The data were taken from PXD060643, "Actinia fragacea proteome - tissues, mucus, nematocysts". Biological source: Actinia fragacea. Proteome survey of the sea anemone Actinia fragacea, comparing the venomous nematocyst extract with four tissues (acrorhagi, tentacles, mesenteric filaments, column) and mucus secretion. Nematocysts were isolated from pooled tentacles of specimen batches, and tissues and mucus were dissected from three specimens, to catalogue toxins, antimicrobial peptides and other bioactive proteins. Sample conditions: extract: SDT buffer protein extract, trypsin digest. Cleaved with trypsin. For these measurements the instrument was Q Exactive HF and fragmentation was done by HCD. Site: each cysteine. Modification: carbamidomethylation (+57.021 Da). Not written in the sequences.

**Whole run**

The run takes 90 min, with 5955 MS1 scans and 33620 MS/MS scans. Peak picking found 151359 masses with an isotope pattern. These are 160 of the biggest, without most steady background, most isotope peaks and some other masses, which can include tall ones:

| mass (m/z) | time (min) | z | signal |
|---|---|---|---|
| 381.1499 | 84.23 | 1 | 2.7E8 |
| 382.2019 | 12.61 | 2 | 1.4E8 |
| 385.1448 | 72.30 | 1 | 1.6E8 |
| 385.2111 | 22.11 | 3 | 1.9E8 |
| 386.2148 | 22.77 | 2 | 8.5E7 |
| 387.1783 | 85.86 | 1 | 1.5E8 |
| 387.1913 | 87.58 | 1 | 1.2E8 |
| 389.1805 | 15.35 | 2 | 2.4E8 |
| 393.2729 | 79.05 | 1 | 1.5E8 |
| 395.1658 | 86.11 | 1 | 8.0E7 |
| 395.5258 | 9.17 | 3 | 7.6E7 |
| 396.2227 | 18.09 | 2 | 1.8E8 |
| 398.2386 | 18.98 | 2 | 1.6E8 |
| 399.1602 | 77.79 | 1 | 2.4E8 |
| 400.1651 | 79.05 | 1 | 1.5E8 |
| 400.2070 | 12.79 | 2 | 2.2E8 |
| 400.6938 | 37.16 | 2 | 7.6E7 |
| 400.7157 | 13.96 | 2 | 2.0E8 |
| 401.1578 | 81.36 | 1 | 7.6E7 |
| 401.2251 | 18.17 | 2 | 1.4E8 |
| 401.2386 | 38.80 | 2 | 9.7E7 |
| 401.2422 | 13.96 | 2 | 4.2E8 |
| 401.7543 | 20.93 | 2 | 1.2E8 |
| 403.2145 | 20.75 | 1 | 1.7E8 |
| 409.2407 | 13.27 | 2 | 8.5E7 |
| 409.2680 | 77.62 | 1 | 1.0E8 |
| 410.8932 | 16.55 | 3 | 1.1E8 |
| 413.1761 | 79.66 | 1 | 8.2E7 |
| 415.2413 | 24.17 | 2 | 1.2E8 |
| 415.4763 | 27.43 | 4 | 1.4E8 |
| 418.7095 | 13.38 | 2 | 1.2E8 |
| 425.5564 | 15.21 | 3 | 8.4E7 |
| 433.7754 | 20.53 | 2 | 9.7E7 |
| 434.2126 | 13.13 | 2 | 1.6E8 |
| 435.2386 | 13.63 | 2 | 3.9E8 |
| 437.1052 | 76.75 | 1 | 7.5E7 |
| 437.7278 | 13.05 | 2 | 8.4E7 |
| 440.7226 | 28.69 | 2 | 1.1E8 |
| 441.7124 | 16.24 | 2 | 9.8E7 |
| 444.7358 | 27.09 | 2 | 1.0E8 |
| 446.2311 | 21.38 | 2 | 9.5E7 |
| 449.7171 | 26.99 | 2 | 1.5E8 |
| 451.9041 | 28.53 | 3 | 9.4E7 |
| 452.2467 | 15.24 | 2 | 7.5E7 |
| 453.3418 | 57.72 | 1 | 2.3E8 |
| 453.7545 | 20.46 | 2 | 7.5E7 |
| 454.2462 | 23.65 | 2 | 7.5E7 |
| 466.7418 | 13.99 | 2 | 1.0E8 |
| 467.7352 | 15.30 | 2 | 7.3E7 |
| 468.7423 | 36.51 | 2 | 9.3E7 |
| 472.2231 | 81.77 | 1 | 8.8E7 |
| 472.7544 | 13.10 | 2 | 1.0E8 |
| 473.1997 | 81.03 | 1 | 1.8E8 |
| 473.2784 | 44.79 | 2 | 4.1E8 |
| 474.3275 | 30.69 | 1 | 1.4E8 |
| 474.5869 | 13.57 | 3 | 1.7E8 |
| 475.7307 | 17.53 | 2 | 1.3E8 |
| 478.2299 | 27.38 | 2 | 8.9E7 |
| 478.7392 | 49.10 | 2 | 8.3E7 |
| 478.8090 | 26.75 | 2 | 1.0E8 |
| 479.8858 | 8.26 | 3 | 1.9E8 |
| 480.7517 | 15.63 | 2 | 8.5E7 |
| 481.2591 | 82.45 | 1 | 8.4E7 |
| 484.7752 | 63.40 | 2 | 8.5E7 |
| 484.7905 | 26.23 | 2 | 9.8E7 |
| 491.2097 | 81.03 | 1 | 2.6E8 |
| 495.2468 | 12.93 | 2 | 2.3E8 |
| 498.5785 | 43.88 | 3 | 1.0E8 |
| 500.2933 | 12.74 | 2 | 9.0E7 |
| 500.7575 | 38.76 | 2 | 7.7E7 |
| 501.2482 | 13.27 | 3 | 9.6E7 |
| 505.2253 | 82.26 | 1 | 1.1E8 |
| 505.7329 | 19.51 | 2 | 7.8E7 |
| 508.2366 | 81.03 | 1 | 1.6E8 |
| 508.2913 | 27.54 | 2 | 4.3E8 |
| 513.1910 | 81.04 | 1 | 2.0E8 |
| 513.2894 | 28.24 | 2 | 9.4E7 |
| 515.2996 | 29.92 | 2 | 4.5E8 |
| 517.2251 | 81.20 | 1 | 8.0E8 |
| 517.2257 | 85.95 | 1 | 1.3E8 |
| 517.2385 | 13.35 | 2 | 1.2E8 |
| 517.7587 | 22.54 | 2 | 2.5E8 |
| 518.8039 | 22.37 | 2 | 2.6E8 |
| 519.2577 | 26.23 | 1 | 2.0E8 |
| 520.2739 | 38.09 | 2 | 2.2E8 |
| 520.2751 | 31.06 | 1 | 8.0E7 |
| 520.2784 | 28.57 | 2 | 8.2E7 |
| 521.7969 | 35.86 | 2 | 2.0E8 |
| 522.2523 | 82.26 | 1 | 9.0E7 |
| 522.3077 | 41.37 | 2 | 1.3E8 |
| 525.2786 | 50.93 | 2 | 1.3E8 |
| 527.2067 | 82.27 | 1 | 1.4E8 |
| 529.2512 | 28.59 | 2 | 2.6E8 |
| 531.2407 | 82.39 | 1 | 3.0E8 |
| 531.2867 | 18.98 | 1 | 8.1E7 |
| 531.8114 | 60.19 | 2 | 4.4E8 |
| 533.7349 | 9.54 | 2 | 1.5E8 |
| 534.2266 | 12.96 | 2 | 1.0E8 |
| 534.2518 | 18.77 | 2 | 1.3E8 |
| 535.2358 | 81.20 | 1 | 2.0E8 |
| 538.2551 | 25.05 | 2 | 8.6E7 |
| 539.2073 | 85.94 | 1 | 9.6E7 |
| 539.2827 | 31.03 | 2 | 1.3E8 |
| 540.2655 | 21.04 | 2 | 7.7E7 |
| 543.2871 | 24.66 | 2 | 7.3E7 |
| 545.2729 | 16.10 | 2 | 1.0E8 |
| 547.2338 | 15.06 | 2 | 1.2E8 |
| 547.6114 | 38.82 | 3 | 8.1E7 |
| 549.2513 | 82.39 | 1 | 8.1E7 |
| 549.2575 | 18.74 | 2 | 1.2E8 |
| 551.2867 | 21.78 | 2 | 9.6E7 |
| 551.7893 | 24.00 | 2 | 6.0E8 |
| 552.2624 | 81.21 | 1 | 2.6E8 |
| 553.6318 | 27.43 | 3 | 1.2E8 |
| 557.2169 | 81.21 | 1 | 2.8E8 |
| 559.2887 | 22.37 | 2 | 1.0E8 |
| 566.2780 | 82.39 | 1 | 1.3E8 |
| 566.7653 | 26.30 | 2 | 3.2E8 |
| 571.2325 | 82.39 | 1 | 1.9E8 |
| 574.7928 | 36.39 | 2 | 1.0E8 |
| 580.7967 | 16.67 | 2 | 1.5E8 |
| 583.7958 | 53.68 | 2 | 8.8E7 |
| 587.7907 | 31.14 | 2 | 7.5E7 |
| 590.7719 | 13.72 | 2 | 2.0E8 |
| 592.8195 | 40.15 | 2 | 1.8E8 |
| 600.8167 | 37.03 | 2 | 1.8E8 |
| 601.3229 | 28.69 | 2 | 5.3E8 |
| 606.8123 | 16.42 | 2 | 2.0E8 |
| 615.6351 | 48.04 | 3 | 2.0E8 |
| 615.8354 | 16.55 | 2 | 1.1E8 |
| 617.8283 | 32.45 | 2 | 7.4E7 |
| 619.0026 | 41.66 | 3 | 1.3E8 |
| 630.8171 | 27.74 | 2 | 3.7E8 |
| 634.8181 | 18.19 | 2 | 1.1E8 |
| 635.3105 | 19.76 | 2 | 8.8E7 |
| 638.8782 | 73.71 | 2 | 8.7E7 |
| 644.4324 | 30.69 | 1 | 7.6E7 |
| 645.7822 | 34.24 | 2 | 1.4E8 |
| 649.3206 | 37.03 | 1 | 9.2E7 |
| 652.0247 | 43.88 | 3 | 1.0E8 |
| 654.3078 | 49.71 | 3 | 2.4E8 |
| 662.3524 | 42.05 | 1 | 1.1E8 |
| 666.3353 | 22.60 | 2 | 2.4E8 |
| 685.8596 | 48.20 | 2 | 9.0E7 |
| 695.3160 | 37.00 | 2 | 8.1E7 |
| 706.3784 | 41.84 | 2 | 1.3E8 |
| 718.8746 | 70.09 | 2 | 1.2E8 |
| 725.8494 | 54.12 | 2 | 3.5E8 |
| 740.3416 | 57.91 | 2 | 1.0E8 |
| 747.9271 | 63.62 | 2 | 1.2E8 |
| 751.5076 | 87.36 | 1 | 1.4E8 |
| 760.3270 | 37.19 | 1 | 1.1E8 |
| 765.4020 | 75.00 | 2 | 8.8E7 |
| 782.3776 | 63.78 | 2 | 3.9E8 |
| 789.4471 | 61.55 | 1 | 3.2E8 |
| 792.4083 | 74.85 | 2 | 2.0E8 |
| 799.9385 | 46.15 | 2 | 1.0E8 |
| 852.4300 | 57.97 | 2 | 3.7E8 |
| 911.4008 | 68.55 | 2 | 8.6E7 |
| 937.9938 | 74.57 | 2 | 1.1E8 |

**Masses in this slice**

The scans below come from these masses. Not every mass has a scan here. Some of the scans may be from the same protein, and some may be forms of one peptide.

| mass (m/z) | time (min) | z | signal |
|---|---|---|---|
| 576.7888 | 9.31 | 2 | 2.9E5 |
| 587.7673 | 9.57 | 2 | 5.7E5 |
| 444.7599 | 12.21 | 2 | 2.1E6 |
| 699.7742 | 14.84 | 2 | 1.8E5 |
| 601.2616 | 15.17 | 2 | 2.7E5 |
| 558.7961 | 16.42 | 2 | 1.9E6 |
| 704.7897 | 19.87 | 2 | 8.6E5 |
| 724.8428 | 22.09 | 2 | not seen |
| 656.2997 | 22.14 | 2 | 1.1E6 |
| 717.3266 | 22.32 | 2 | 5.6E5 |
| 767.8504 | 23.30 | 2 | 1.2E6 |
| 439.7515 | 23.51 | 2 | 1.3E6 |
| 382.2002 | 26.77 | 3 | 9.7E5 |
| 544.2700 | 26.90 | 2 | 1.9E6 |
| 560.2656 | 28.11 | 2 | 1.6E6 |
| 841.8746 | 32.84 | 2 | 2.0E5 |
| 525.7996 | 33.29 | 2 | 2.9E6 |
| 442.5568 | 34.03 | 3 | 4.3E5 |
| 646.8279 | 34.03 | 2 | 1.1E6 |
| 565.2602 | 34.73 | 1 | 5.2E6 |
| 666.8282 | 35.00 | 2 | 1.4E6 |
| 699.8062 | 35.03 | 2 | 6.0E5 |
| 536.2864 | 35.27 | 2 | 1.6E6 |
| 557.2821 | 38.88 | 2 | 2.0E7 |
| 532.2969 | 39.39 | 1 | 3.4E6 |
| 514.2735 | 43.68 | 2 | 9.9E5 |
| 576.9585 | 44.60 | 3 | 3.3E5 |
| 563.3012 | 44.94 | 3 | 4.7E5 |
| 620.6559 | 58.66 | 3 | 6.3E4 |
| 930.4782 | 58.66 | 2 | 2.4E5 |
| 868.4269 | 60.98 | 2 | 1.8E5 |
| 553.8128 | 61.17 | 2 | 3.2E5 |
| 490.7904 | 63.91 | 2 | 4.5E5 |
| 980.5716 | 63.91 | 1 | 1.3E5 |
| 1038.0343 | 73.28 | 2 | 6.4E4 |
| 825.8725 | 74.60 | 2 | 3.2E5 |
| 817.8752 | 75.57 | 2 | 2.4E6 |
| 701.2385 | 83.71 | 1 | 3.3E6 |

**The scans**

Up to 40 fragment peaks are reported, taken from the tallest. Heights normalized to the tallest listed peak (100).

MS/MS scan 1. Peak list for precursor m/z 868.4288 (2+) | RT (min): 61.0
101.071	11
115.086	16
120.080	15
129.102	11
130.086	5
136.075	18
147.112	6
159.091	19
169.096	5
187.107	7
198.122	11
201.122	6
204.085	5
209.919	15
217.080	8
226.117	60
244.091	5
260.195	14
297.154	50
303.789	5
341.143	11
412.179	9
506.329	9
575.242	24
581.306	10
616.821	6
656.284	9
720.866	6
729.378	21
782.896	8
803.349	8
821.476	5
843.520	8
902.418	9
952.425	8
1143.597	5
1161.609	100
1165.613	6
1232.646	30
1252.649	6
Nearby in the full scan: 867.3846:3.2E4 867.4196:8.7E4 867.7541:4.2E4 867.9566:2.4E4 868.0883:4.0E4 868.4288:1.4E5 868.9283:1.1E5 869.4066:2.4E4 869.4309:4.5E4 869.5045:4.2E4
Assignment: YDPQAPQDSLDFVIK
Confidence in the match: high, 99%
From: Uncharacterized protein C1orf194 homolog (LOC116305434, A0A6P8IZ17, Actinia tenebrosa)
Explained peaks:
1161.609: y10
226.117: int(PQ)
297.154: int(PQA)
1232.646: y11
575.242: b5
729.378: y13++
136.075: imm. Y
120.080: imm. F
260.195: y2
101.071: imm. Q
198.122: int(PQ-CO)
129.102: y1-H2O
341.143: int(DPQ)
581.306: y10++
506.329: y4
656.284: int(PQDSLD)
412.179: int(DPQA)
201.122: int(SL)
720.866: y13-NH3++
616.821: y11++
147.112: y1
244.091: int(QD)
1143.597: y10-H2O
821.476: y7
130.086: y1-NH3
169.096: int(AP)

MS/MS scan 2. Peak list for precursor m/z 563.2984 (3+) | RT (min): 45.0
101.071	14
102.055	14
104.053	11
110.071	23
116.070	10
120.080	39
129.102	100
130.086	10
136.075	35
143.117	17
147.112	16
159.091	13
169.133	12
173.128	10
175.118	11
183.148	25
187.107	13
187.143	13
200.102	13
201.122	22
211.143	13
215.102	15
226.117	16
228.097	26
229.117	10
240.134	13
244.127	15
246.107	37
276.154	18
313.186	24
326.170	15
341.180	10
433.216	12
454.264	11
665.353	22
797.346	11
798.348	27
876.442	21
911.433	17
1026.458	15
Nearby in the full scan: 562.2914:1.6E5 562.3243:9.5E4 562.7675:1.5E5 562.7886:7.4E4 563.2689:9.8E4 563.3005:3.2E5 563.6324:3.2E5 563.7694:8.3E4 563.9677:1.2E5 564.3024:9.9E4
Assignment: SGTLPLDKPFNIEKE
Confidence in the match: medium, 80%
From: Peptidyl-prolyl cis-trans isomerase (LOC116286995, A0A6P8H1B5, Actinia tenebrosa), if the peptide is right
Explained peaks:
120.080: imm. F
246.107: b3
228.097: b3-H2O
665.353: y11++
876.442: y7
276.154: y2
326.170: int(PLD)
102.055: imm. E
454.264: int(PLDK)
341.180: b4-H2O

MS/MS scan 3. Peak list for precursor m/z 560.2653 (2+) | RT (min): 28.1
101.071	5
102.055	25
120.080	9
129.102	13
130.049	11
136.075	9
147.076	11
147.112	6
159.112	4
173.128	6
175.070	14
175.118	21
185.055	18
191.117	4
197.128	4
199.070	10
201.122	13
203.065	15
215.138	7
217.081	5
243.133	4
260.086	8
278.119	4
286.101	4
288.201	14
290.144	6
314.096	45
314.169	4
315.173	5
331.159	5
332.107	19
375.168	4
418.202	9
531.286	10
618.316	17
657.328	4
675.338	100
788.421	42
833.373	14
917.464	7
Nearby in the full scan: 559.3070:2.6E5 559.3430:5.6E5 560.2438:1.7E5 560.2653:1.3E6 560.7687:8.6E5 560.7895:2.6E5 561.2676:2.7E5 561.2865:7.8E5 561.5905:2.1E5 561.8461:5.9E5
Assignment: DSELGSLQDR
Confidence in the match: high, 99%
From: Centrosome-associated protein CEP250-like (LOC116292767, A0A6P8HHX7, Actinia tenebrosa)
Explained peaks:
675.338: y6
314.096: b3-H2O
788.421: y7
102.055: imm. E
175.118: y1
332.107: b3
185.055: b2-H2O
618.316: y5
203.065: b2
175.070: a2
201.122: int(SL)
531.286: y4
199.070: int(SE-H2O)
418.202: y3
917.464: y8
215.138: int(EL-CO)
173.128: int(SL-CO)
290.144: y2
101.071: imm. Q
217.081: int(SE)
657.328: y6-H2O
243.133: int(EL)

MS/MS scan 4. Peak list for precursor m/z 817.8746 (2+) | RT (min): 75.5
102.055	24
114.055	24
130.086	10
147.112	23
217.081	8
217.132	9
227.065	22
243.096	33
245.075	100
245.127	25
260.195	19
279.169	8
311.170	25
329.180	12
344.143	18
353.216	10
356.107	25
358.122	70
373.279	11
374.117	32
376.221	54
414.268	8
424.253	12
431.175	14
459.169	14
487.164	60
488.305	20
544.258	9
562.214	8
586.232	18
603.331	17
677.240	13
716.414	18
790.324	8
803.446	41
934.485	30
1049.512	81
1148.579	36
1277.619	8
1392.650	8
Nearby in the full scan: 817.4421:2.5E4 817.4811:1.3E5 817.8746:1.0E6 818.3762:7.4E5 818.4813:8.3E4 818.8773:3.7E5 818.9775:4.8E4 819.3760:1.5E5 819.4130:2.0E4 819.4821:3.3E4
Assignment: [+42.0106]-AEDEVDMSLDDIIK
Confidence in the match: high, 99%
From: THO complex subunit 4-like (LOC116299518, A0A6P8I7P6, Actinia tenebrosa)
Explained peaks:
245.075: int(ED)
1049.512: y9
358.122: b3
487.164: b4
803.446: y7
1148.579: y10
243.096: b2
374.117: int(EDE)
934.485: y8
356.107: int(EDE-H2O)
102.055: imm. E
114.055: b1
147.112: y1
227.065: int(ED-H2O)
488.305: y4
260.195: y2
716.414: y6
344.143: int(DEV)
586.232: b5
603.331: y5
431.175: int(SLDD)
459.169: a4
373.279: y3
130.086: y1-NH3
217.081: int(ED-CO)
1277.619: y11
1392.650: y12

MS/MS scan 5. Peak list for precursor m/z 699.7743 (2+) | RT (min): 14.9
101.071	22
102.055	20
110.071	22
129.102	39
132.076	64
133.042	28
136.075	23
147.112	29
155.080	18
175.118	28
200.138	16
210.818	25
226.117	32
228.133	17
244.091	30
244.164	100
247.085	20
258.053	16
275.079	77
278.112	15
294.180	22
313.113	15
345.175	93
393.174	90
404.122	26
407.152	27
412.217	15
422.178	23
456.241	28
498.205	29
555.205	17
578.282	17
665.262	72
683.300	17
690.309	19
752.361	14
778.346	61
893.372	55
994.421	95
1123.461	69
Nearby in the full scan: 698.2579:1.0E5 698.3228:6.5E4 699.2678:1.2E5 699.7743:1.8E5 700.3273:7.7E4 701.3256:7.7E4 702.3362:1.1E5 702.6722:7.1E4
Assignment: NCETDINECSR at M+1
Confidence in the match: high, 99%
From: Neurogenic locus notch homolog protein 1-like isoform X1 (LOC116290411, A0A6P8HKS6, Actinia tenebrosa)
Explained peaks:
994.421: y8
275.079: b2
665.262: y5
1123.461: y9
778.346: y6
893.372: y7
175.118: y1
133.042: imm. C(cam)
404.122: b3
422.178: y3
247.085: a2
102.055: imm. E
258.053: b2-NH3

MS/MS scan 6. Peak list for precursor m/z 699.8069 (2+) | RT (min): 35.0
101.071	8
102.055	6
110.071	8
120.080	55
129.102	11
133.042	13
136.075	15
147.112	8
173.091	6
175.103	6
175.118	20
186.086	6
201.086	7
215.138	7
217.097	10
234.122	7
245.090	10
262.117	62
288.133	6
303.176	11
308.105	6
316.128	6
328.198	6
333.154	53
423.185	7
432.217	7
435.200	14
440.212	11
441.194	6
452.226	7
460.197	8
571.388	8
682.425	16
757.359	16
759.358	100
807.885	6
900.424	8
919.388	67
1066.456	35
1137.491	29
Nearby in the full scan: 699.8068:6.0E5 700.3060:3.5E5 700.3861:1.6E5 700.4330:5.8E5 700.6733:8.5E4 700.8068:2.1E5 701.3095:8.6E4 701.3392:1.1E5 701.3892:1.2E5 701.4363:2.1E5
Assignment: FNAFCPTEEQR
Confidence in the match: high, 99%
From: Uncharacterized protein LOC116295164 (LOC116295164, A0A6P8I1K6, Actinia tenebrosa)
Explained peaks:
759.358: y6
919.388: y7
262.117: b2
120.080: imm. F
333.154: b3
1066.456: y8
1137.491: y9
175.118: y1
133.042: imm. C(cam)
303.176: y2
245.090: b2-NH3
101.071: imm. Q
460.197: y7++
432.217: y3
234.122: a2
186.086: int(NA)
316.128: b3-NH3
102.055: imm. E
308.105: int(FC)

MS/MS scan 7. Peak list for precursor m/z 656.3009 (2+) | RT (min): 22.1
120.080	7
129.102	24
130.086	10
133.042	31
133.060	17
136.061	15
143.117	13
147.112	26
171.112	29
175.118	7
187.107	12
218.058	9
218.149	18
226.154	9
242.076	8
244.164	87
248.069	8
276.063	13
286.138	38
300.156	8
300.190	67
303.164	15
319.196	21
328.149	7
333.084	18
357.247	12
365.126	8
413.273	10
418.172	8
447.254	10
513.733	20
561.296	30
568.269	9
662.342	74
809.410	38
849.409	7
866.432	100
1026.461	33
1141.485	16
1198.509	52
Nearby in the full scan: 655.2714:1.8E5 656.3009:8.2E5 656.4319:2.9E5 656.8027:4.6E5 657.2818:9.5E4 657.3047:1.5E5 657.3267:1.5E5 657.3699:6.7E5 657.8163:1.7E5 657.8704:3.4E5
Assignment: LGDCGFTNQTAK
Confidence in the match: high, 99%
From: Elongin-B (LOC116287316, A0A6P8H322, Actinia tenebrosa)
Explained peaks:
866.432: y8
662.342: y6
1198.509: y11
286.138: b3
809.410: y7
1026.461: y9
133.042: imm. C(cam)
561.296: y5
171.112: b2
147.112: y1
129.102: y1-H2O
319.196: y3
513.733: y9++
333.084: int(GDC)
218.149: y2
1141.485: y10
276.063: int(DC)
143.117: a2
447.254: y4
130.086: y1-NH3
218.058: int(CG)
365.126: int(CGF)
248.069: int(DC-CO)
120.080: imm. F
849.409: y8-NH3

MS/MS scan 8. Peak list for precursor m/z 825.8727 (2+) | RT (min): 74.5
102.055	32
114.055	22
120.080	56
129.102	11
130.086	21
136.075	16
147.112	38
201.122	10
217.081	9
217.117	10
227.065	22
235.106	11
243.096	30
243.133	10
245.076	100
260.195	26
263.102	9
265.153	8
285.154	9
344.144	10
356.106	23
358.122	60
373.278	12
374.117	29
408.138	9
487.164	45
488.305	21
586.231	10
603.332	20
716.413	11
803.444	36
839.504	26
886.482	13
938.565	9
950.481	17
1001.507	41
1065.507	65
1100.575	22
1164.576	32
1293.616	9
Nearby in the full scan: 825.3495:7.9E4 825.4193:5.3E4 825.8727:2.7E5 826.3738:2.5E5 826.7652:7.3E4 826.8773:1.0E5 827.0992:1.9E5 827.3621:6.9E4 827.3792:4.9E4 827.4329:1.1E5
Relative to scan 4, the neutral mass is about 16.00 Da heavier. Shared peaks include scan 4's b5, y1, y2, y3, y4, y5, y6 and y7. Shifted by that mass: that scan's y8 to 950.481, y9 to 1065.507, y10 to 1164.576, y11 to 1293.616.
Assignment: [+42.0106]-AEDEVDM[+15.9949]SLDDIIK
Confidence in the match: high, 99%
From: THO complex subunit 4-like (LOC116299518, A0A6P8I7P6, Actinia tenebrosa)
Explained peaks:
245.076: int(ED)
1065.507: y9
358.122: b3
487.164: b4
1001.507: y9-CH4SO
147.112: y1
803.444: y7
102.055: imm. E
1164.576: y10
243.096: b2
374.117: int(EDE)
260.195: y2
356.106: int(EDE-H2O)
1100.575: y10-CH4SO
114.055: b1
227.065: int(ED-H2O)
130.086: y1-NH3
488.305: y4
603.332: y5
950.481: y8
886.482: y8-CH4SO
373.278: y3
716.413: y6
129.102: y1-H2O
201.122: int(SL)
344.144: int(DEV)
586.231: b5
217.081: int(ED-CO)
1293.616: y11

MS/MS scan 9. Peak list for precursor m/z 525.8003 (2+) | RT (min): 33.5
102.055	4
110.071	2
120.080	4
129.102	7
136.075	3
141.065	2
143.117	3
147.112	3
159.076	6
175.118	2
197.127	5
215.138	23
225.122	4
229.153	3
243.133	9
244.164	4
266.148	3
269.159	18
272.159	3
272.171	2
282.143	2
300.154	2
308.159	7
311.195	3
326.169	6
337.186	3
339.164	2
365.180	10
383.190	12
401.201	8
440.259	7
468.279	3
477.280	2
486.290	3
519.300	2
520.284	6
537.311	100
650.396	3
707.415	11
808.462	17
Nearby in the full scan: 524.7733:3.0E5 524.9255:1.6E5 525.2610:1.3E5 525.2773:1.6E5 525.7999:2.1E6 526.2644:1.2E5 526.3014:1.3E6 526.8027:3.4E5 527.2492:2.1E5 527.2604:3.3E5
Assignment: unknown

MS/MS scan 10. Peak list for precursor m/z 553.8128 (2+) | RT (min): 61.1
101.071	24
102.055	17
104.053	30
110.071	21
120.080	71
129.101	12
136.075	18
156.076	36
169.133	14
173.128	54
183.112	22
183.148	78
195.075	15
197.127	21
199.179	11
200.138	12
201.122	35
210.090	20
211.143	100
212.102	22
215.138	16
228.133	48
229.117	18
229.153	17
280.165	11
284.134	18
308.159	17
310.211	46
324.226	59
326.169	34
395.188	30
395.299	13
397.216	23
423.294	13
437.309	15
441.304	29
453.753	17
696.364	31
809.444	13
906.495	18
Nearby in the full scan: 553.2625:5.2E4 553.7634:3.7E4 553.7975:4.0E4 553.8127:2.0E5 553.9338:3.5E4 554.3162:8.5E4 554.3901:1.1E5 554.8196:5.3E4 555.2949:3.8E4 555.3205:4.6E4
Assignment: TVPLDAILGAH
Confidence in the match: high, 99%
From: Centrosome-associated protein CEP250-like (LOC116292767, A0A6P8HHX7, Actinia tenebrosa)
Explained peaks:
173.128: a2
310.211: int(VPL)
156.076: y1
201.122: b2
326.169: int(PLD)
696.364: y7
397.216: y4
183.112: b2-H2O
110.071: imm. H
906.495: y9
284.134: y3
453.753: y9++
809.444: y8
280.165: b3-H2O

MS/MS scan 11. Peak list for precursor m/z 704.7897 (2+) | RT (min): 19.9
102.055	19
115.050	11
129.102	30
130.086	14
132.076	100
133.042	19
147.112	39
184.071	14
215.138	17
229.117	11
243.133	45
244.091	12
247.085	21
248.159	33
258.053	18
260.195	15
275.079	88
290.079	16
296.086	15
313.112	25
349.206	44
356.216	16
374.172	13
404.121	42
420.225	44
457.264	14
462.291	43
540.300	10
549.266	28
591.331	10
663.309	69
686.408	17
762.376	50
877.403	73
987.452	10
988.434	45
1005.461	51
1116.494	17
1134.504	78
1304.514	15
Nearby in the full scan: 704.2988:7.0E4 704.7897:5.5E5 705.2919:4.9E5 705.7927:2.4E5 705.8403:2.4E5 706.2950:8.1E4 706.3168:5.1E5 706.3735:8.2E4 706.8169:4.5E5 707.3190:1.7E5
Assignment: NCEQDVNECLK
Confidence in the match: high, 99%
From: Neurogenic locus notch homolog protein 1-like isoform X1 (LOC116290411, A0A6P8HKS6, Actinia tenebrosa)
Explained peaks:
275.079: b2
1134.504: y9
877.403: y7
663.309: y5
1005.461: y8
762.376: y6
988.434: y8-NH3
420.225: y3
404.121: b3
147.112: y1
129.102: y1-H2O
549.266: y4
247.085: a2
102.055: imm. E
133.042: imm. C(cam)
258.053: b2-NH3
1116.494: y9-H2O
290.079: int(CE)
260.195: y2
130.086: y1-NH3
244.091: int(QD)
987.452: y8-H2O

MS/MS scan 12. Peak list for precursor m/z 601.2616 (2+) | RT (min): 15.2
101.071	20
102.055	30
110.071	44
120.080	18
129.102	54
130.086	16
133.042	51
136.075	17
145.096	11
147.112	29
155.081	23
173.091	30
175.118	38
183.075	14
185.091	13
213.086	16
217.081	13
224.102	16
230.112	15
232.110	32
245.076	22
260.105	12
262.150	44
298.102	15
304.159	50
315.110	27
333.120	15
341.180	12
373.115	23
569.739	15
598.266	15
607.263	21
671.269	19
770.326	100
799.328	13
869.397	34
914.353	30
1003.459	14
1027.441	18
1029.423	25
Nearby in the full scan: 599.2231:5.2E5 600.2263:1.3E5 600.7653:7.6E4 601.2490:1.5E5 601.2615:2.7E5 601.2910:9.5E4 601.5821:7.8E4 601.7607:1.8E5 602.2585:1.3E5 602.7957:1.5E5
Assignment: ATCVYETDSR
Confidence in the match: high, 99%
From: RING finger protein unkempt homolog (LOC116302430, A0A6P8IL98, Actinia tenebrosa)
Explained peaks:
770.326: y6
133.042: imm. C(cam)
262.150: y2
175.118: y1
869.397: y7
102.055: imm. E
173.091: b2
315.110: b3-H2O
1029.423: y8
155.081: b2-H2O
607.263: y5
136.075: imm. Y
333.120: b3
145.096: a2

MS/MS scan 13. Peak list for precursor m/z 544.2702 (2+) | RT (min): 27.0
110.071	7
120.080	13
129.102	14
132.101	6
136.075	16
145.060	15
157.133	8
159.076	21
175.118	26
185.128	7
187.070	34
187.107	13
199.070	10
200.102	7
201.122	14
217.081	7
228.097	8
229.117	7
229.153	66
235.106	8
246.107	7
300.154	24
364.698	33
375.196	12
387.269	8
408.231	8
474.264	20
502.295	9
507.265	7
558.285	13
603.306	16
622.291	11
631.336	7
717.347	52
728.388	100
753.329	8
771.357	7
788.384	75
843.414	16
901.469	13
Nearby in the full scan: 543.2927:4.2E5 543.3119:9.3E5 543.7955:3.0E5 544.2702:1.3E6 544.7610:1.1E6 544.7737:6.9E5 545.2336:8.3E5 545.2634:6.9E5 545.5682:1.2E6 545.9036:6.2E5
Assignment: DALANEVAER
Confidence in the match: high, 99%
From: Centrosome-associated protein CEP250-like (LOC116292767, A0A6P8HHX7, Actinia tenebrosa)
Explained peaks:
788.384: y7
717.347: y6
187.070: b2
175.118: y1
300.154: b3
159.076: a2
474.264: y4
603.306: y5
901.469: y8
375.196: y3
771.357: y7-NH3

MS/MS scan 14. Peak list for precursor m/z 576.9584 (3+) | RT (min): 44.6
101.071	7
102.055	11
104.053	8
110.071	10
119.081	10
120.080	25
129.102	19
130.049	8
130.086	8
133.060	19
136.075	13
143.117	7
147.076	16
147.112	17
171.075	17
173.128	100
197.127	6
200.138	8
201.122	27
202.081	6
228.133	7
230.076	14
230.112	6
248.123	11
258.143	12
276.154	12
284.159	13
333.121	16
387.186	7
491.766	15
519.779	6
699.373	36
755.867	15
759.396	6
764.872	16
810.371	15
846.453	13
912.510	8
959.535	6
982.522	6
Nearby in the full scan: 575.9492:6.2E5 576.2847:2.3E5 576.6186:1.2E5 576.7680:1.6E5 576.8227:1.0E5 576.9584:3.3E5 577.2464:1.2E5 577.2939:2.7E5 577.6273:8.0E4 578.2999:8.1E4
Assignment: SIETSDHLSQLLEEK
Confidence in the match: fairly high, 90%
From: Centrosome-associated protein CEP250-like (LOC116292767, A0A6P8HHX7, Actinia tenebrosa)
Explained peaks:
173.128: a2
201.122: b2
129.102: y1-H2O
147.112: y1
764.872: y13++
755.867: y13-H2O++
846.453: y7
276.154: y2
258.143: y2-H2O
102.055: imm. E
110.071: imm. H
130.086: y1-NH3
101.071: imm. Q
387.186: y3-H2O
959.535: y8

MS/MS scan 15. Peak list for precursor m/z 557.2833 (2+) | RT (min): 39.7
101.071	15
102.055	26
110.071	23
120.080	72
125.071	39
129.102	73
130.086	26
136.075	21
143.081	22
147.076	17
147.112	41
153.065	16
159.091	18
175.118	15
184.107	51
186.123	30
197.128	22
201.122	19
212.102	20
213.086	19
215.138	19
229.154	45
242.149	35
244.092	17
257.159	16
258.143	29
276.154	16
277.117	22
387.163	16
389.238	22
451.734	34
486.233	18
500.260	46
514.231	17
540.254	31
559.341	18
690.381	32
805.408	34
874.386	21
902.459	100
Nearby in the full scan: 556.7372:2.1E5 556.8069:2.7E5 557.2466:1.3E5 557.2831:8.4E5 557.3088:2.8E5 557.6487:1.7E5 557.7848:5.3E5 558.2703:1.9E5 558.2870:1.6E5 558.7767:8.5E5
Assignment: no peptide assigned

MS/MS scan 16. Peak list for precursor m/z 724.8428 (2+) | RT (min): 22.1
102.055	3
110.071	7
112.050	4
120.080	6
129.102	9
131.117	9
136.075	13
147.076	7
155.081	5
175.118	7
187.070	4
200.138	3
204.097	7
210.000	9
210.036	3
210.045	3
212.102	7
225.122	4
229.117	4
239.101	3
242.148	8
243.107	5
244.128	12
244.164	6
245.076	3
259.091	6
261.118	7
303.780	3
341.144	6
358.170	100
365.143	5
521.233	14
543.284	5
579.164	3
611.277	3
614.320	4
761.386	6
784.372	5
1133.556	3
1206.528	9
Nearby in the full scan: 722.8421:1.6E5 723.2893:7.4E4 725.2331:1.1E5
Assignment: LQNDTDFAGNQPK at M+1
Confidence in the match: fairly high, 90%
From: Uncharacterized protein C1orf194 homolog (LOC116305434, A0A6P8IZ17, Actinia tenebrosa)
Explained peaks:
1206.528: y11
129.102: y1-H2O
242.148: b2
761.386: y7
244.164: y2
120.080: imm. F
543.284: y5
225.122: b2-NH3
614.320: y6

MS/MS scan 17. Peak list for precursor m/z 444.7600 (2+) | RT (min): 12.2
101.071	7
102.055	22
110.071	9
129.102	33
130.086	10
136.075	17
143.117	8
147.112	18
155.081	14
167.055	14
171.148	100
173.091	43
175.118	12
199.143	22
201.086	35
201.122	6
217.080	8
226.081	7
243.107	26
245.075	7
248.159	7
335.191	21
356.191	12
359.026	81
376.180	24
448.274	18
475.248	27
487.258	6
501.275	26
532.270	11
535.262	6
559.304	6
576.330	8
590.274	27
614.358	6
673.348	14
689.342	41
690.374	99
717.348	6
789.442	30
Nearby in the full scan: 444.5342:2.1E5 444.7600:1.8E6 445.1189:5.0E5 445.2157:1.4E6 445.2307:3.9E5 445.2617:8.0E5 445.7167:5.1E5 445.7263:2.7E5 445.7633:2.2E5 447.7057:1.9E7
Assignment: VVNQLSTK
Confidence in the match: high, 99%
From: Protein phosphatase 1 regulatory subunit 12B-like (LOC116303721, A0A6P8IQ22, Actinia tenebrosa)
Explained peaks:
171.148: a2
690.374: y6
129.102: y1-H2O
789.442: y7
199.143: b2
335.191: y3
147.112: y1
448.274: y4
673.348: y6-NH3
356.191: int(NQL)
130.086: y1-NH3
576.330: y5
248.159: y2
101.071: imm. Q
559.304: y5-NH3

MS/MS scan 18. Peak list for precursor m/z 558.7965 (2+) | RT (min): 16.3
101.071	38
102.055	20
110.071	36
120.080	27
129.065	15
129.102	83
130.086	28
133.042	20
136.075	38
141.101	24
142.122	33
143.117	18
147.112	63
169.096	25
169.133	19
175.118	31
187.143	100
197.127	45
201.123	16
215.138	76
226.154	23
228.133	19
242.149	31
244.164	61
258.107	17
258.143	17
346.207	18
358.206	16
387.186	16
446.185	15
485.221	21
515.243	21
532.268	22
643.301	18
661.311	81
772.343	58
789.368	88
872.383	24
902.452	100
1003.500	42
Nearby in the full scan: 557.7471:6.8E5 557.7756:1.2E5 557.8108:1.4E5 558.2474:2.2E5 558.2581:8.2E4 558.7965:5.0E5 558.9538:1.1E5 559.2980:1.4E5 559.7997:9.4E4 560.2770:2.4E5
Assignment: LTLQEQQEK
Confidence in the match: high, 99%
From: Centrosome-associated protein CEP250-like (LOC116292767, A0A6P8HHX7, Actinia tenebrosa)
Explained peaks:
187.143: a2
902.452: y7
789.368: y6
129.102: y1-H2O
661.311: y5
215.138: b2
147.112: y1
772.343: y6-NH3
197.127: b2-H2O
1003.500: y8
101.071: imm. Q
242.149: int(LQ)
130.086: y1-NH3
532.268: y4
515.243: y4-NH3
102.055: imm. E
643.301: y5-H2O
258.107: int(QE)
258.143: y2-H2O
387.186: y3-NH3

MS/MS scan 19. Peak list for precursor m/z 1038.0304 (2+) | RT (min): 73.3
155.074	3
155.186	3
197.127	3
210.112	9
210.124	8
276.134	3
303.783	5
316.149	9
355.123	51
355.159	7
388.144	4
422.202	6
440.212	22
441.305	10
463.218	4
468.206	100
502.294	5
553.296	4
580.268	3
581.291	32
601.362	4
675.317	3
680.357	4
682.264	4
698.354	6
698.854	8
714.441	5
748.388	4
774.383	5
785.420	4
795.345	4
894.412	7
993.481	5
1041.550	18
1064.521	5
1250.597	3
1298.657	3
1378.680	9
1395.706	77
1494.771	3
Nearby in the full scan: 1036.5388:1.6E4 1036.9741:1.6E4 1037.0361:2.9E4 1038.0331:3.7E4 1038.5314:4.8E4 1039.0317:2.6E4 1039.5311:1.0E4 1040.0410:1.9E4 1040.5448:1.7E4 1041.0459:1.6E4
Assignment: [-17.0265]-QNELLVPGAEPDDIVVANAK
Confidence in the match: fairly high, 90%
From: Protein phosphatase 1 regulatory subunit 12B-like (LOC116303721, A0A6P8IQ22, Actinia tenebrosa)
Explained peaks:
468.206: b4
1395.706: y14
355.123: b3
581.291: b5
440.212: a4
1041.550: y10
1378.680: y14-NH3
698.854: y14++ iso1
355.159: int(PGAE)
698.354: y14++
714.441: y7
502.294: y5
680.357: b6
601.362: y6
553.296: a5
197.127: int(VP)
1298.657: y13
1494.771: y15

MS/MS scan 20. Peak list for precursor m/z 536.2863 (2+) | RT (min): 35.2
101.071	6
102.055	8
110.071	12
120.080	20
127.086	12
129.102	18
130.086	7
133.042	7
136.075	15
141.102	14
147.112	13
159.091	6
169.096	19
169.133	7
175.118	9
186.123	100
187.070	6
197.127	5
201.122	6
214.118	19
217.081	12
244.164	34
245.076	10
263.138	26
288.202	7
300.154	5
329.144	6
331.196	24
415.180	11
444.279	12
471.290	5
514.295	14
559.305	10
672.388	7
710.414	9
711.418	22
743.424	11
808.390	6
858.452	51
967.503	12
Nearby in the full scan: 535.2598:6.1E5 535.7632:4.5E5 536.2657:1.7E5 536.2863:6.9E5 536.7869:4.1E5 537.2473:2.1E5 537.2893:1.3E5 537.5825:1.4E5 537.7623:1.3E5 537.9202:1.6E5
Assignment: NVDALDISPK
Confidence in the match: high, 99%
From: Methyltransferase-like protein 27 (LOC116301139, A0A6P8IHB2, Actinia tenebrosa)
Explained peaks:
186.123: a2
858.452: y8
244.164: y2
331.196: y3
214.118: b2
129.102: y1-H2O
147.112: y1
444.279: y4
415.180: int(DALD)
743.424: y7
559.305: y5
672.388: y6
130.086: y1-NH3
329.144: b3
187.070: int(DA)
201.122: int(IS)
300.154: int(DAL)

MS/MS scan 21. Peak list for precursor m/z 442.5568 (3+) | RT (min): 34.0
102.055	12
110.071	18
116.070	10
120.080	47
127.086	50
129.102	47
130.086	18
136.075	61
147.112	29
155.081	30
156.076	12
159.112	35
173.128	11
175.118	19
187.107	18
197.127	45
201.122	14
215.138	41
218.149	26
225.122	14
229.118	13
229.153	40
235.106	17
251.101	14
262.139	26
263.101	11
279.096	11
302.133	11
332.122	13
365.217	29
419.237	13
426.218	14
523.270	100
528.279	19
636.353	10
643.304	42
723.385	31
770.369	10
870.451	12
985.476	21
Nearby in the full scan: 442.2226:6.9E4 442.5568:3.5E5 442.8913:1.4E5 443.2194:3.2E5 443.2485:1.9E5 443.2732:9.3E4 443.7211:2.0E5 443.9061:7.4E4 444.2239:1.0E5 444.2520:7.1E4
Assignment: GPSVDFSLPHNR
Confidence in the match: high, 99%
From: Uncharacterized protein LOC116295164 (LOC116295164, A0A6P8I1K6, Actinia tenebrosa)
Explained peaks:
523.270: y4
127.086: a2
120.080: imm. F
723.385: y6
155.081: b2
262.139: y4++
985.476: y8
175.118: y1
110.071: imm. H
426.218: y3
870.451: y7
302.133: int(SVD)
636.353: y5

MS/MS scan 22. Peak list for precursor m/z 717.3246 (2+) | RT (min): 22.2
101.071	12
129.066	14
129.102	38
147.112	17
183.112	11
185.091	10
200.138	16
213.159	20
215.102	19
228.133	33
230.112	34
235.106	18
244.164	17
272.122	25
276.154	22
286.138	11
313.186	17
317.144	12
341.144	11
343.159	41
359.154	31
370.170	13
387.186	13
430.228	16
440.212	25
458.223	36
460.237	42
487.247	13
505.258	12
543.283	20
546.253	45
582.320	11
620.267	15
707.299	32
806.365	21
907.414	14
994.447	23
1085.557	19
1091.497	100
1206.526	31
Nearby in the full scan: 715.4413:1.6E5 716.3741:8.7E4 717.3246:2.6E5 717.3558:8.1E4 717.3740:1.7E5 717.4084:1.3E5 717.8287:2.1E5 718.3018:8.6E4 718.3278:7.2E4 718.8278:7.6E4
Assignment: AGVDPSTVSCPSKE
Confidence in the match: fairly high, 90%
From: Uncharacterized protein LOC116304236 (LOC116304236, A0A6P8ISD3, Actinia tenebrosa)
Explained peaks:
1091.497: y10
546.253: y10++
460.237: y4
343.159: b4
228.133: b3
707.299: y6
1206.526: y11
440.212: b5
272.122: int(GVD)
994.447: y9
276.154: y2
806.365: y7
215.102: int(VD)
313.186: int(PSK)
200.138: a3
620.267: y5
129.066: b2
907.414: y8
101.071: a2
286.138: int(PST)
185.091: int(PS)

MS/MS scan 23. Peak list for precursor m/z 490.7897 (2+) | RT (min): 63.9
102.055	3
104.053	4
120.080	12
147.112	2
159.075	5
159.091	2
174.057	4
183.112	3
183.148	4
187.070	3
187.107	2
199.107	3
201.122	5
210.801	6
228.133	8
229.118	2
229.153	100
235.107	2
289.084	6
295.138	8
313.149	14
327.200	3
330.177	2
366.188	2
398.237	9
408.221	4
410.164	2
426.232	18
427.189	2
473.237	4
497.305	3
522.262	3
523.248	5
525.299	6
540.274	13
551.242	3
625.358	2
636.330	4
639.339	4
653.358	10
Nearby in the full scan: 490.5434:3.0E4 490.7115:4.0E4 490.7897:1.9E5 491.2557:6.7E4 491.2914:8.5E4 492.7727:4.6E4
Assignment: INPTNIVPI
Confidence in the match: high, 99%
From: Uncharacterized protein LOC116295164 (LOC116295164, A0A6P8I1K6, Actinia tenebrosa)
Explained peaks:
229.153: y2
426.232: b4
313.149: int(NPT)
540.274: b5
653.358: b6
398.237: a4
295.138: int(NPT-H2O)
228.133: b2
525.299: int(PTNIV)
523.248: b5-NH3
636.330: b6-NH3
408.221: b4-H2O
327.200: int(NIV)
199.107: int(PT)
522.262: b5-H2O
427.189: int(NPTN)
625.358: a6

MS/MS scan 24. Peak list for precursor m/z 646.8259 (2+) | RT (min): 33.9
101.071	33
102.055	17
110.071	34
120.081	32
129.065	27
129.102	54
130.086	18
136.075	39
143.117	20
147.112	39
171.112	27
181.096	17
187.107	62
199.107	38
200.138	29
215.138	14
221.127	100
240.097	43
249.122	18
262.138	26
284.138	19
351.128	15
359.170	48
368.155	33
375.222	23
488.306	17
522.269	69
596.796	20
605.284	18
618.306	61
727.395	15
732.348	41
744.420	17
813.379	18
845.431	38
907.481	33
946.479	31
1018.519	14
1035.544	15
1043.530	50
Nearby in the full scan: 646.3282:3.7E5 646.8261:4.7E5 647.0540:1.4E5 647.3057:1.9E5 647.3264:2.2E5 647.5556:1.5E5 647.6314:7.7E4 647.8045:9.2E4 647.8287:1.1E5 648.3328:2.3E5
Assignment: EQQYQQLLDK
Confidence in the match: high, 99%
From: Centrosome-associated protein CEP250-like (LOC116292767, A0A6P8HHX7, Actinia tenebrosa)
Explained peaks:
129.102: y1-H2O
240.097: b2-H2O
147.112: y1
136.075: imm. Y
368.155: b3-H2O
907.481: y7
101.071: imm. Q
262.138: y2
375.222: y3
130.086: y1-NH3
488.306: y4
744.420: y6
102.055: a1
727.395: y6-NH3
1035.544: y8
1018.519: y8-NH3

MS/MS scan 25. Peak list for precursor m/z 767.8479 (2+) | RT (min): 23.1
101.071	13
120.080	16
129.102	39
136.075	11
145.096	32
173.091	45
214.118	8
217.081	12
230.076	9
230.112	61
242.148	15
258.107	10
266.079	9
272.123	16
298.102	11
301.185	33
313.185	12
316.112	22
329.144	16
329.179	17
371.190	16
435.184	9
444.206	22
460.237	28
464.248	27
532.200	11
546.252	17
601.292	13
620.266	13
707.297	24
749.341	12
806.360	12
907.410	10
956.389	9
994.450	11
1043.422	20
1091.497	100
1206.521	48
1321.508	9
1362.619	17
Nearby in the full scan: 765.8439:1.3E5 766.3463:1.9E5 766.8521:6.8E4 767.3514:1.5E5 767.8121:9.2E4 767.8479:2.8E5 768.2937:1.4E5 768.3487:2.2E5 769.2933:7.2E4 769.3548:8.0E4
Against scan 22, this peptide measures about 101.05 Da heavier. The peaks in common include that scan's y5, y6, y7, y8, y9, y10, y10++ and y11. Moved by the same mass: that scan's b2 to 230.112 (b3 here), b3 to 329.179 (b4 here), b4 to 444.206 (b5 here).
Assignment: TAGVDPSTVSCPSKE
Confidence in the match: fairly high, 90%
From: Uncharacterized protein LOC116304236 (LOC116304236, A0A6P8ISD3, Actinia tenebrosa)
Explained peaks:
1091.497: y10
230.112: b3
1206.521: y11
173.091: b2
301.185: a4
145.096: a2
460.237: y4
707.297: y6
444.206: b5
546.252: y10++
1362.619: y13
329.179: b4
272.123: int(GVD)
620.266: y5
806.360: y7
313.185: int(PSK)
994.450: y9
907.410: y8

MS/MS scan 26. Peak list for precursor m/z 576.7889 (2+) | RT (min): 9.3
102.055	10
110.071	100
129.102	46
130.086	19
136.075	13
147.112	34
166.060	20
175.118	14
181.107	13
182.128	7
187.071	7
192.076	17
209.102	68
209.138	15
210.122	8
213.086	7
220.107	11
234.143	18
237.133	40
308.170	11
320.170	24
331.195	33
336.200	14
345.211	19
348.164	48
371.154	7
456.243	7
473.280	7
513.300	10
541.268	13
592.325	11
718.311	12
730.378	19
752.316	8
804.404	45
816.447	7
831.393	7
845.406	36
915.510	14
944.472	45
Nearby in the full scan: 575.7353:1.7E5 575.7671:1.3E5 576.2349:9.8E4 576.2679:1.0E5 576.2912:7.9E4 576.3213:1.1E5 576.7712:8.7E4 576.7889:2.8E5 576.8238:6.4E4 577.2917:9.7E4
Assignment: AHVDQEAAVGR
Confidence in the match: high, 99%
From: RING finger protein unkempt homolog (LOC116302430, A0A6P8IL98, Actinia tenebrosa)
Explained peaks:
110.071: imm. H
209.102: b2
944.472: y9
845.406: y8
730.378: y7
175.118: y1
181.107: a2
541.268: y10++
308.170: b3
102.055: imm. E
473.280: y5

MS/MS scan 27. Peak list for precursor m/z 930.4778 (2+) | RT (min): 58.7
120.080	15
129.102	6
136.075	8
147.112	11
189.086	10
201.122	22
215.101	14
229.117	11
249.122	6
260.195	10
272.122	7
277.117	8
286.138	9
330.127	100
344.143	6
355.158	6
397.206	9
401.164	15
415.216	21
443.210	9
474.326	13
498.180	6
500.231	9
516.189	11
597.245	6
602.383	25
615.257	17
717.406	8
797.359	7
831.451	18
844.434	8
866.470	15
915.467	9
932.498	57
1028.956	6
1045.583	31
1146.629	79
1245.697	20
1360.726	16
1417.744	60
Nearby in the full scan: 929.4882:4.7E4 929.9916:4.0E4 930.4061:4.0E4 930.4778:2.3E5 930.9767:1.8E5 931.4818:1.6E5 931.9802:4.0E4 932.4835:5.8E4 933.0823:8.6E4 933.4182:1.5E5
Assignment: VDDIGDVTITNDGATILK
Confidence in the match: high, 99%
From: T-complex protein 1 subunit alpha (LOC116288248, A0A6P8H3E5, Actinia tenebrosa)
Explained peaks:
330.127: b3
1146.629: y11
1417.744: y14
932.498: y9
1045.583: y10
602.383: y6
201.122: int(VT)
415.216: a4
1245.697: y12
831.451: y8
615.257: b6
1360.726: y13
401.164: int(DDIG)
215.101: b2
474.326: y4
229.117: int(DI)
147.112: y1
260.195: y2
443.210: b4
915.467: y9-NH3
286.138: int(DIG)
500.231: b5
717.406: y7
272.122: int(GDV)
797.359: b8-H2O
129.102: y1-H2O
344.143: int(DDI)
597.245: b6-H2O

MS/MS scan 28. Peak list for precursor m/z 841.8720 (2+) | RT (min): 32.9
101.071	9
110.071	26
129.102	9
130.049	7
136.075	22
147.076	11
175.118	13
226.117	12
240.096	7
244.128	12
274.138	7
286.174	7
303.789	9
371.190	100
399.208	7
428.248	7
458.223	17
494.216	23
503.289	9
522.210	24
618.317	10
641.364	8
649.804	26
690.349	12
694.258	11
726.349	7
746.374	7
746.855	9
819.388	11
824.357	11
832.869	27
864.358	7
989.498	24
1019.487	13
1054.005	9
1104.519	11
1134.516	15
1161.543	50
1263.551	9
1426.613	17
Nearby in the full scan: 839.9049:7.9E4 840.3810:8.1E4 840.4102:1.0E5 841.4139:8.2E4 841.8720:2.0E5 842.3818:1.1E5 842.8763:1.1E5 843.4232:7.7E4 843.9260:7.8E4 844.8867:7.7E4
Assignment: QQYEDCLQDVQTR
Confidence in the match: high, 99%
From: Centrosome-associated protein CEP250-like (LOC116292767, A0A6P8HHX7, Actinia tenebrosa)
Explained peaks:
832.869: precursor-H2O++
136.075: imm. Y
1426.613: y11
1134.516: y9
1019.487: y8
175.118: y1
618.317: y5
1263.551: y10
101.071: a1
503.289: y4
240.096: b2-NH3
746.374: y6

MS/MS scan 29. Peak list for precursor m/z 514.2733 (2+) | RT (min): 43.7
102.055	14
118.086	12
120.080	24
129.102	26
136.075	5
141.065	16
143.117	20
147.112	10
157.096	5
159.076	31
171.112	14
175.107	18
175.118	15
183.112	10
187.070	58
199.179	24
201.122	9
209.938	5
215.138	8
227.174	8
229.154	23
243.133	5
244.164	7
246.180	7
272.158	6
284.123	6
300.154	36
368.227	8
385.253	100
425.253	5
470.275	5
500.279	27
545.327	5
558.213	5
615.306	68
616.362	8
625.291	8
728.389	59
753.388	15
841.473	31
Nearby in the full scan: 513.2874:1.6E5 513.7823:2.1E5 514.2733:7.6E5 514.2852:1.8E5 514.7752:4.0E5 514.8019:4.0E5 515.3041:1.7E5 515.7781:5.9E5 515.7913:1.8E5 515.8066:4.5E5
Assignment: GELLDDPLR
Confidence in the match: high, 99%
From: Centrosome-associated protein CEP250-like (LOC116292767, A0A6P8HHX7, Actinia tenebrosa)
Explained peaks:
385.253: y3
615.306: y5
728.389: y6
187.070: b2
300.154: b3
159.076: a2
841.473: y7
500.279: y4
199.179: int(LL-CO)
175.118: y1
102.055: imm. E
215.138: int(EL-CO)
227.174: int(LL)
368.227: y3-NH3
272.158: a3
243.133: int(EL)

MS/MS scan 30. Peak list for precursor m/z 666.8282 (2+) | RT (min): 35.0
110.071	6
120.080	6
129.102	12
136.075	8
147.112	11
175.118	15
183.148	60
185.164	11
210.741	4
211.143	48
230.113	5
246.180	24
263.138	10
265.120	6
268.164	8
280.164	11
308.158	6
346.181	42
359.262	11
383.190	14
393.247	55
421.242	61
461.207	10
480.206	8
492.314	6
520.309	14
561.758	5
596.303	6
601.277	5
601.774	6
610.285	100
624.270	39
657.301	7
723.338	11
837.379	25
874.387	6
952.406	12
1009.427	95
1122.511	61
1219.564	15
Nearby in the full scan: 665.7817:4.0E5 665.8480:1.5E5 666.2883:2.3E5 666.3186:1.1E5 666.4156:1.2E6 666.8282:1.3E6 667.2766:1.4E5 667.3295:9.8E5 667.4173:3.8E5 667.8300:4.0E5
Assignment: IPLGDNVYDGNR
Confidence in the match: high, 99%
From: Uncharacterized protein LOC116305921 (LOC116305921, A0A6P8J0W5, Actinia tenebrosa)
Explained peaks:
610.285: y11++
1009.427: y9
1122.511: y10
183.148: a2
211.143: b2
346.181: y3
624.270: y5
837.379: y7
1219.564: y11
175.118: y1
383.190: int(PLGD)
952.406: y8
723.338: y6
263.138: int(VY)
461.207: y4
268.164: int(PLG)
136.075: imm. Y
596.303: int(PLGDNV)
601.774: y11-NH3++
601.277: y11-H2O++
561.758: y10++

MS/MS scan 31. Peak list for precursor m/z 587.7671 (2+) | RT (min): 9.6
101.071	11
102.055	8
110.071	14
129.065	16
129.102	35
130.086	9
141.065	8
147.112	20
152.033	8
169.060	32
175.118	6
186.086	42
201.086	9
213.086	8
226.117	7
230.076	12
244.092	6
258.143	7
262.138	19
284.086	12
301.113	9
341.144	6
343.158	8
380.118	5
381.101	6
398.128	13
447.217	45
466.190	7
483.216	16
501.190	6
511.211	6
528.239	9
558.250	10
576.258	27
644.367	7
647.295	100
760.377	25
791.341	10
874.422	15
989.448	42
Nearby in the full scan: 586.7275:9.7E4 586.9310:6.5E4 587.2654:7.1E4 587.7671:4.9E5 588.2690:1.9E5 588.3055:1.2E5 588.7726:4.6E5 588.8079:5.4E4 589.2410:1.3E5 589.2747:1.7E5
Assignment: PDQASSNAEQK
Confidence in the match: low, 55%
From: Uncharacterized protein LOC116305921 (LOC116305921, A0A6P8J0W5, Actinia tenebrosa), if the peptide is right
Explained peaks:
129.102: y1-H2O
147.112: y1
101.071: imm. Q
130.086: y1-NH3
213.086: b2
102.055: imm. E
258.143: y2-NH3
341.144: b3

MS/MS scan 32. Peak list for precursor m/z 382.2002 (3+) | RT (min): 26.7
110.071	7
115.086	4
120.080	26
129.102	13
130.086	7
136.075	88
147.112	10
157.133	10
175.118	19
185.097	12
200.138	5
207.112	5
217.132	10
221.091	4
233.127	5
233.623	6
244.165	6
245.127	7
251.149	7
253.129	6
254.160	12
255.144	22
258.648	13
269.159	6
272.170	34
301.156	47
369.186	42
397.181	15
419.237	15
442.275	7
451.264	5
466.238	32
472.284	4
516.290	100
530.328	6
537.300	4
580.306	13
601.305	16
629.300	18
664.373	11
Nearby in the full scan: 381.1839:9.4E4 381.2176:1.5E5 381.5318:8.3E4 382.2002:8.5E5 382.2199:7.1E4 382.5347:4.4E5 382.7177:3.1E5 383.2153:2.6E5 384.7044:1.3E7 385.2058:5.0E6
Assignment: PRDPYPFPR
Confidence in the match: high, 99%
From: Uncharacterized protein C1orf194 homolog (LOC116305434, A0A6P8IZ17, Actinia tenebrosa)
Explained peaks:
516.290: y4
136.075: imm. Y
369.186: b3
272.170: y2
466.238: b4
120.080: imm. F
255.144: y2-NH3
175.118: y1
629.300: b5
601.305: a5
419.237: y3
258.648: y4++
185.097: b3++
254.160: b2
217.132: int(PF-CO)
245.127: int(PF)
233.623: b4++

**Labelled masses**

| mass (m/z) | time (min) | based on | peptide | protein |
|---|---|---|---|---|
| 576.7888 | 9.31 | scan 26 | AHVDQEAAVGR | RING finger protein unkempt homolog (A0A6P8IL98) |
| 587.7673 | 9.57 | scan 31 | PDQASSNAEQK (uncertain) | Uncharacterized protein LOC116305921 (A0A6P8J0W5), if the peptide is right |
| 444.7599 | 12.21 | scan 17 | VVNQLSTK | Protein phosphatase 1 regulatory subunit 12B-like (A0A6P8IQ22) |
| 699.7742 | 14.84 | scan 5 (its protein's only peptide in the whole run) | NCETDINECSR at M+1 | Neurogenic locus notch homolog protein 1-like isoform X1 (A0A6P8HKS6) (rests on one peptide) |
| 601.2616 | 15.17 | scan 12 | ATCVYETDSR | RING finger protein unkempt homolog (A0A6P8IL98) |
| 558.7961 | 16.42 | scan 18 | LTLQEQQEK | Centrosome-associated protein CEP250-like (A0A6P8HHX7) |
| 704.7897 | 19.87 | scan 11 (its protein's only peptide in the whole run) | NCEQDVNECLK | Neurogenic locus notch homolog protein 1-like isoform X1 (A0A6P8HKS6) (rests on one peptide) |
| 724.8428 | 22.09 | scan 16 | LQNDTDFAGNQPK at M+1 | Uncharacterized protein C1orf194 homolog (A0A6P8IZ17) |
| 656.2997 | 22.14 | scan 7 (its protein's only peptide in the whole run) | LGDCGFTNQTAK | Elongin-B (A0A6P8H322) (rests on one peptide) |
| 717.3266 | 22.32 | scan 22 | AGVDPSTVSCPSKE | Uncharacterized protein LOC116304236 (A0A6P8ISD3) |
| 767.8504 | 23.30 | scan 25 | TAGVDPSTVSCPSKE | Uncharacterized protein LOC116304236 (A0A6P8ISD3) |
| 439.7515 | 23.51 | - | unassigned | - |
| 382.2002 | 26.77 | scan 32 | PRDPYPFPR | Uncharacterized protein C1orf194 homolog (A0A6P8IZ17) |
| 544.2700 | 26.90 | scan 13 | DALANEVAER | Centrosome-associated protein CEP250-like (A0A6P8HHX7) |
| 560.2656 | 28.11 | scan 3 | DSELGSLQDR | Centrosome-associated protein CEP250-like (A0A6P8HHX7) |
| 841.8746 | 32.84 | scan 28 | QQYEDCLQDVQTR | Centrosome-associated protein CEP250-like (A0A6P8HHX7) |
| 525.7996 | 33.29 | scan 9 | unassigned | - |
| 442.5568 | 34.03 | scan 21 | GPSVDFSLPHNR | Uncharacterized protein LOC116295164 (A0A6P8I1K6) |
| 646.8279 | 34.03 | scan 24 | EQQYQQLLDK | Centrosome-associated protein CEP250-like (A0A6P8HHX7) |
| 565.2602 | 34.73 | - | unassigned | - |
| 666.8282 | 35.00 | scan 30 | IPLGDNVYDGNR | Uncharacterized protein LOC116305921 (A0A6P8J0W5) |
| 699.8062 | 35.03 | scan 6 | FNAFCPTEEQR | Uncharacterized protein LOC116295164 (A0A6P8I1K6) |
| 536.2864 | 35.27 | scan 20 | NVDALDISPK | Methyltransferase-like protein 27 (A0A6P8IHB2) |
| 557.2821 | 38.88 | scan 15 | unassigned | - |
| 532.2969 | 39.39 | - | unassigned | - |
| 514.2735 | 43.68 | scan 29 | GELLDDPLR | Centrosome-associated protein CEP250-like (A0A6P8HHX7) |
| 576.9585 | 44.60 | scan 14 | SIETSDHLSQLLEEK | Centrosome-associated protein CEP250-like (A0A6P8HHX7) |
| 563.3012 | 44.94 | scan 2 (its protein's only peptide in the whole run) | SGTLPLDKPFNIEKE (uncertain) | Peptidyl-prolyl cis-trans isomerase (A0A6P8H1B5), if the peptide is right (rests on one peptide) |
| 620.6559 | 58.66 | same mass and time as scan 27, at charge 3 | VDDIGDVTITNDGATILK | T-complex protein 1 subunit alpha (A0A6P8H3E5) |
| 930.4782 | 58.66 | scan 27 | VDDIGDVTITNDGATILK | T-complex protein 1 subunit alpha (A0A6P8H3E5) |
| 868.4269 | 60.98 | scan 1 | YDPQAPQDSLDFVIK | Uncharacterized protein C1orf194 homolog (A0A6P8IZ17) |
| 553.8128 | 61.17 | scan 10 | TVPLDAILGAH | Centrosome-associated protein CEP250-like (A0A6P8HHX7) |
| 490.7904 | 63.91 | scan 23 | INPTNIVPI | Uncharacterized protein LOC116295164 (A0A6P8I1K6) |
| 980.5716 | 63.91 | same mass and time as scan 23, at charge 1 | INPTNIVPI | Uncharacterized protein LOC116295164 (A0A6P8I1K6) |
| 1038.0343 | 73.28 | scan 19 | [-17.0265]-QNELLVPGAEPDDIVVANAK | Protein phosphatase 1 regulatory subunit 12B-like (A0A6P8IQ22) |
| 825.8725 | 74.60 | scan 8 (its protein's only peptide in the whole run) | [+42.0106]-AEDEVDM[+15.9949]SLDDIIK | THO complex subunit 4-like (A0A6P8I7P6) (rests on one peptide) |
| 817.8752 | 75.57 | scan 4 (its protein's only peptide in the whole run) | [+42.0106]-AEDEVDMSLDDIIK | THO complex subunit 4-like (A0A6P8I7P6) (rests on one peptide) |
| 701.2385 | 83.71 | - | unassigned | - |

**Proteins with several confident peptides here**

- Scans 1, 16 and 32: 3 peptides of Uncharacterized protein C1orf194 homolog (LOC116305434, A0A6P8IZ17, Actinia tenebrosa). These scans cover residues 2-23 and 58-72 of its 162 residues.
- Scans 3, 10, 13, 14, 18, 24, 28 and 29: 8 peptides of Centrosome-associated protein CEP250-like (LOC116292767, A0A6P8HHX7, Actinia tenebrosa). These scans cover residues 6-14, 187-197, 240-249, 441-450, 526-535, 616-630, 772-780 and 797-809 of its 2282 residues.
- Scans 5 and 11: 2 peptides of Neurogenic locus notch homolog protein 1-like isoform X1 (LOC116290411, A0A6P8HKS6, Actinia tenebrosa). These scans cover residues 403-413 and 441-451 of its 935 residues.
- Scans 6, 21 and 23: 3 peptides of Uncharacterized protein LOC116295164 (LOC116295164, A0A6P8I1K6, Actinia tenebrosa). These scans cover residues 130-140 and 277-297 of its 300 residues.
- Scans 12 and 26: 2 peptides of RING finger protein unkempt homolog (LOC116302430, A0A6P8IL98, Actinia tenebrosa). These scans cover residues 129-138 and 303-313 of its 759 residues.
- Scans 17 and 19: 2 peptides of Protein phosphatase 1 regulatory subunit 12B-like (LOC116303721, A0A6P8IQ22, Actinia tenebrosa). These scans cover residues 159-178 and 246-253 of its 255 residues.
- Scans 22 and 25: 2 peptides of Uncharacterized protein LOC116304236 (LOC116304236, A0A6P8ISD3, Actinia tenebrosa). These scans cover residues 92-106 of its 106 residues.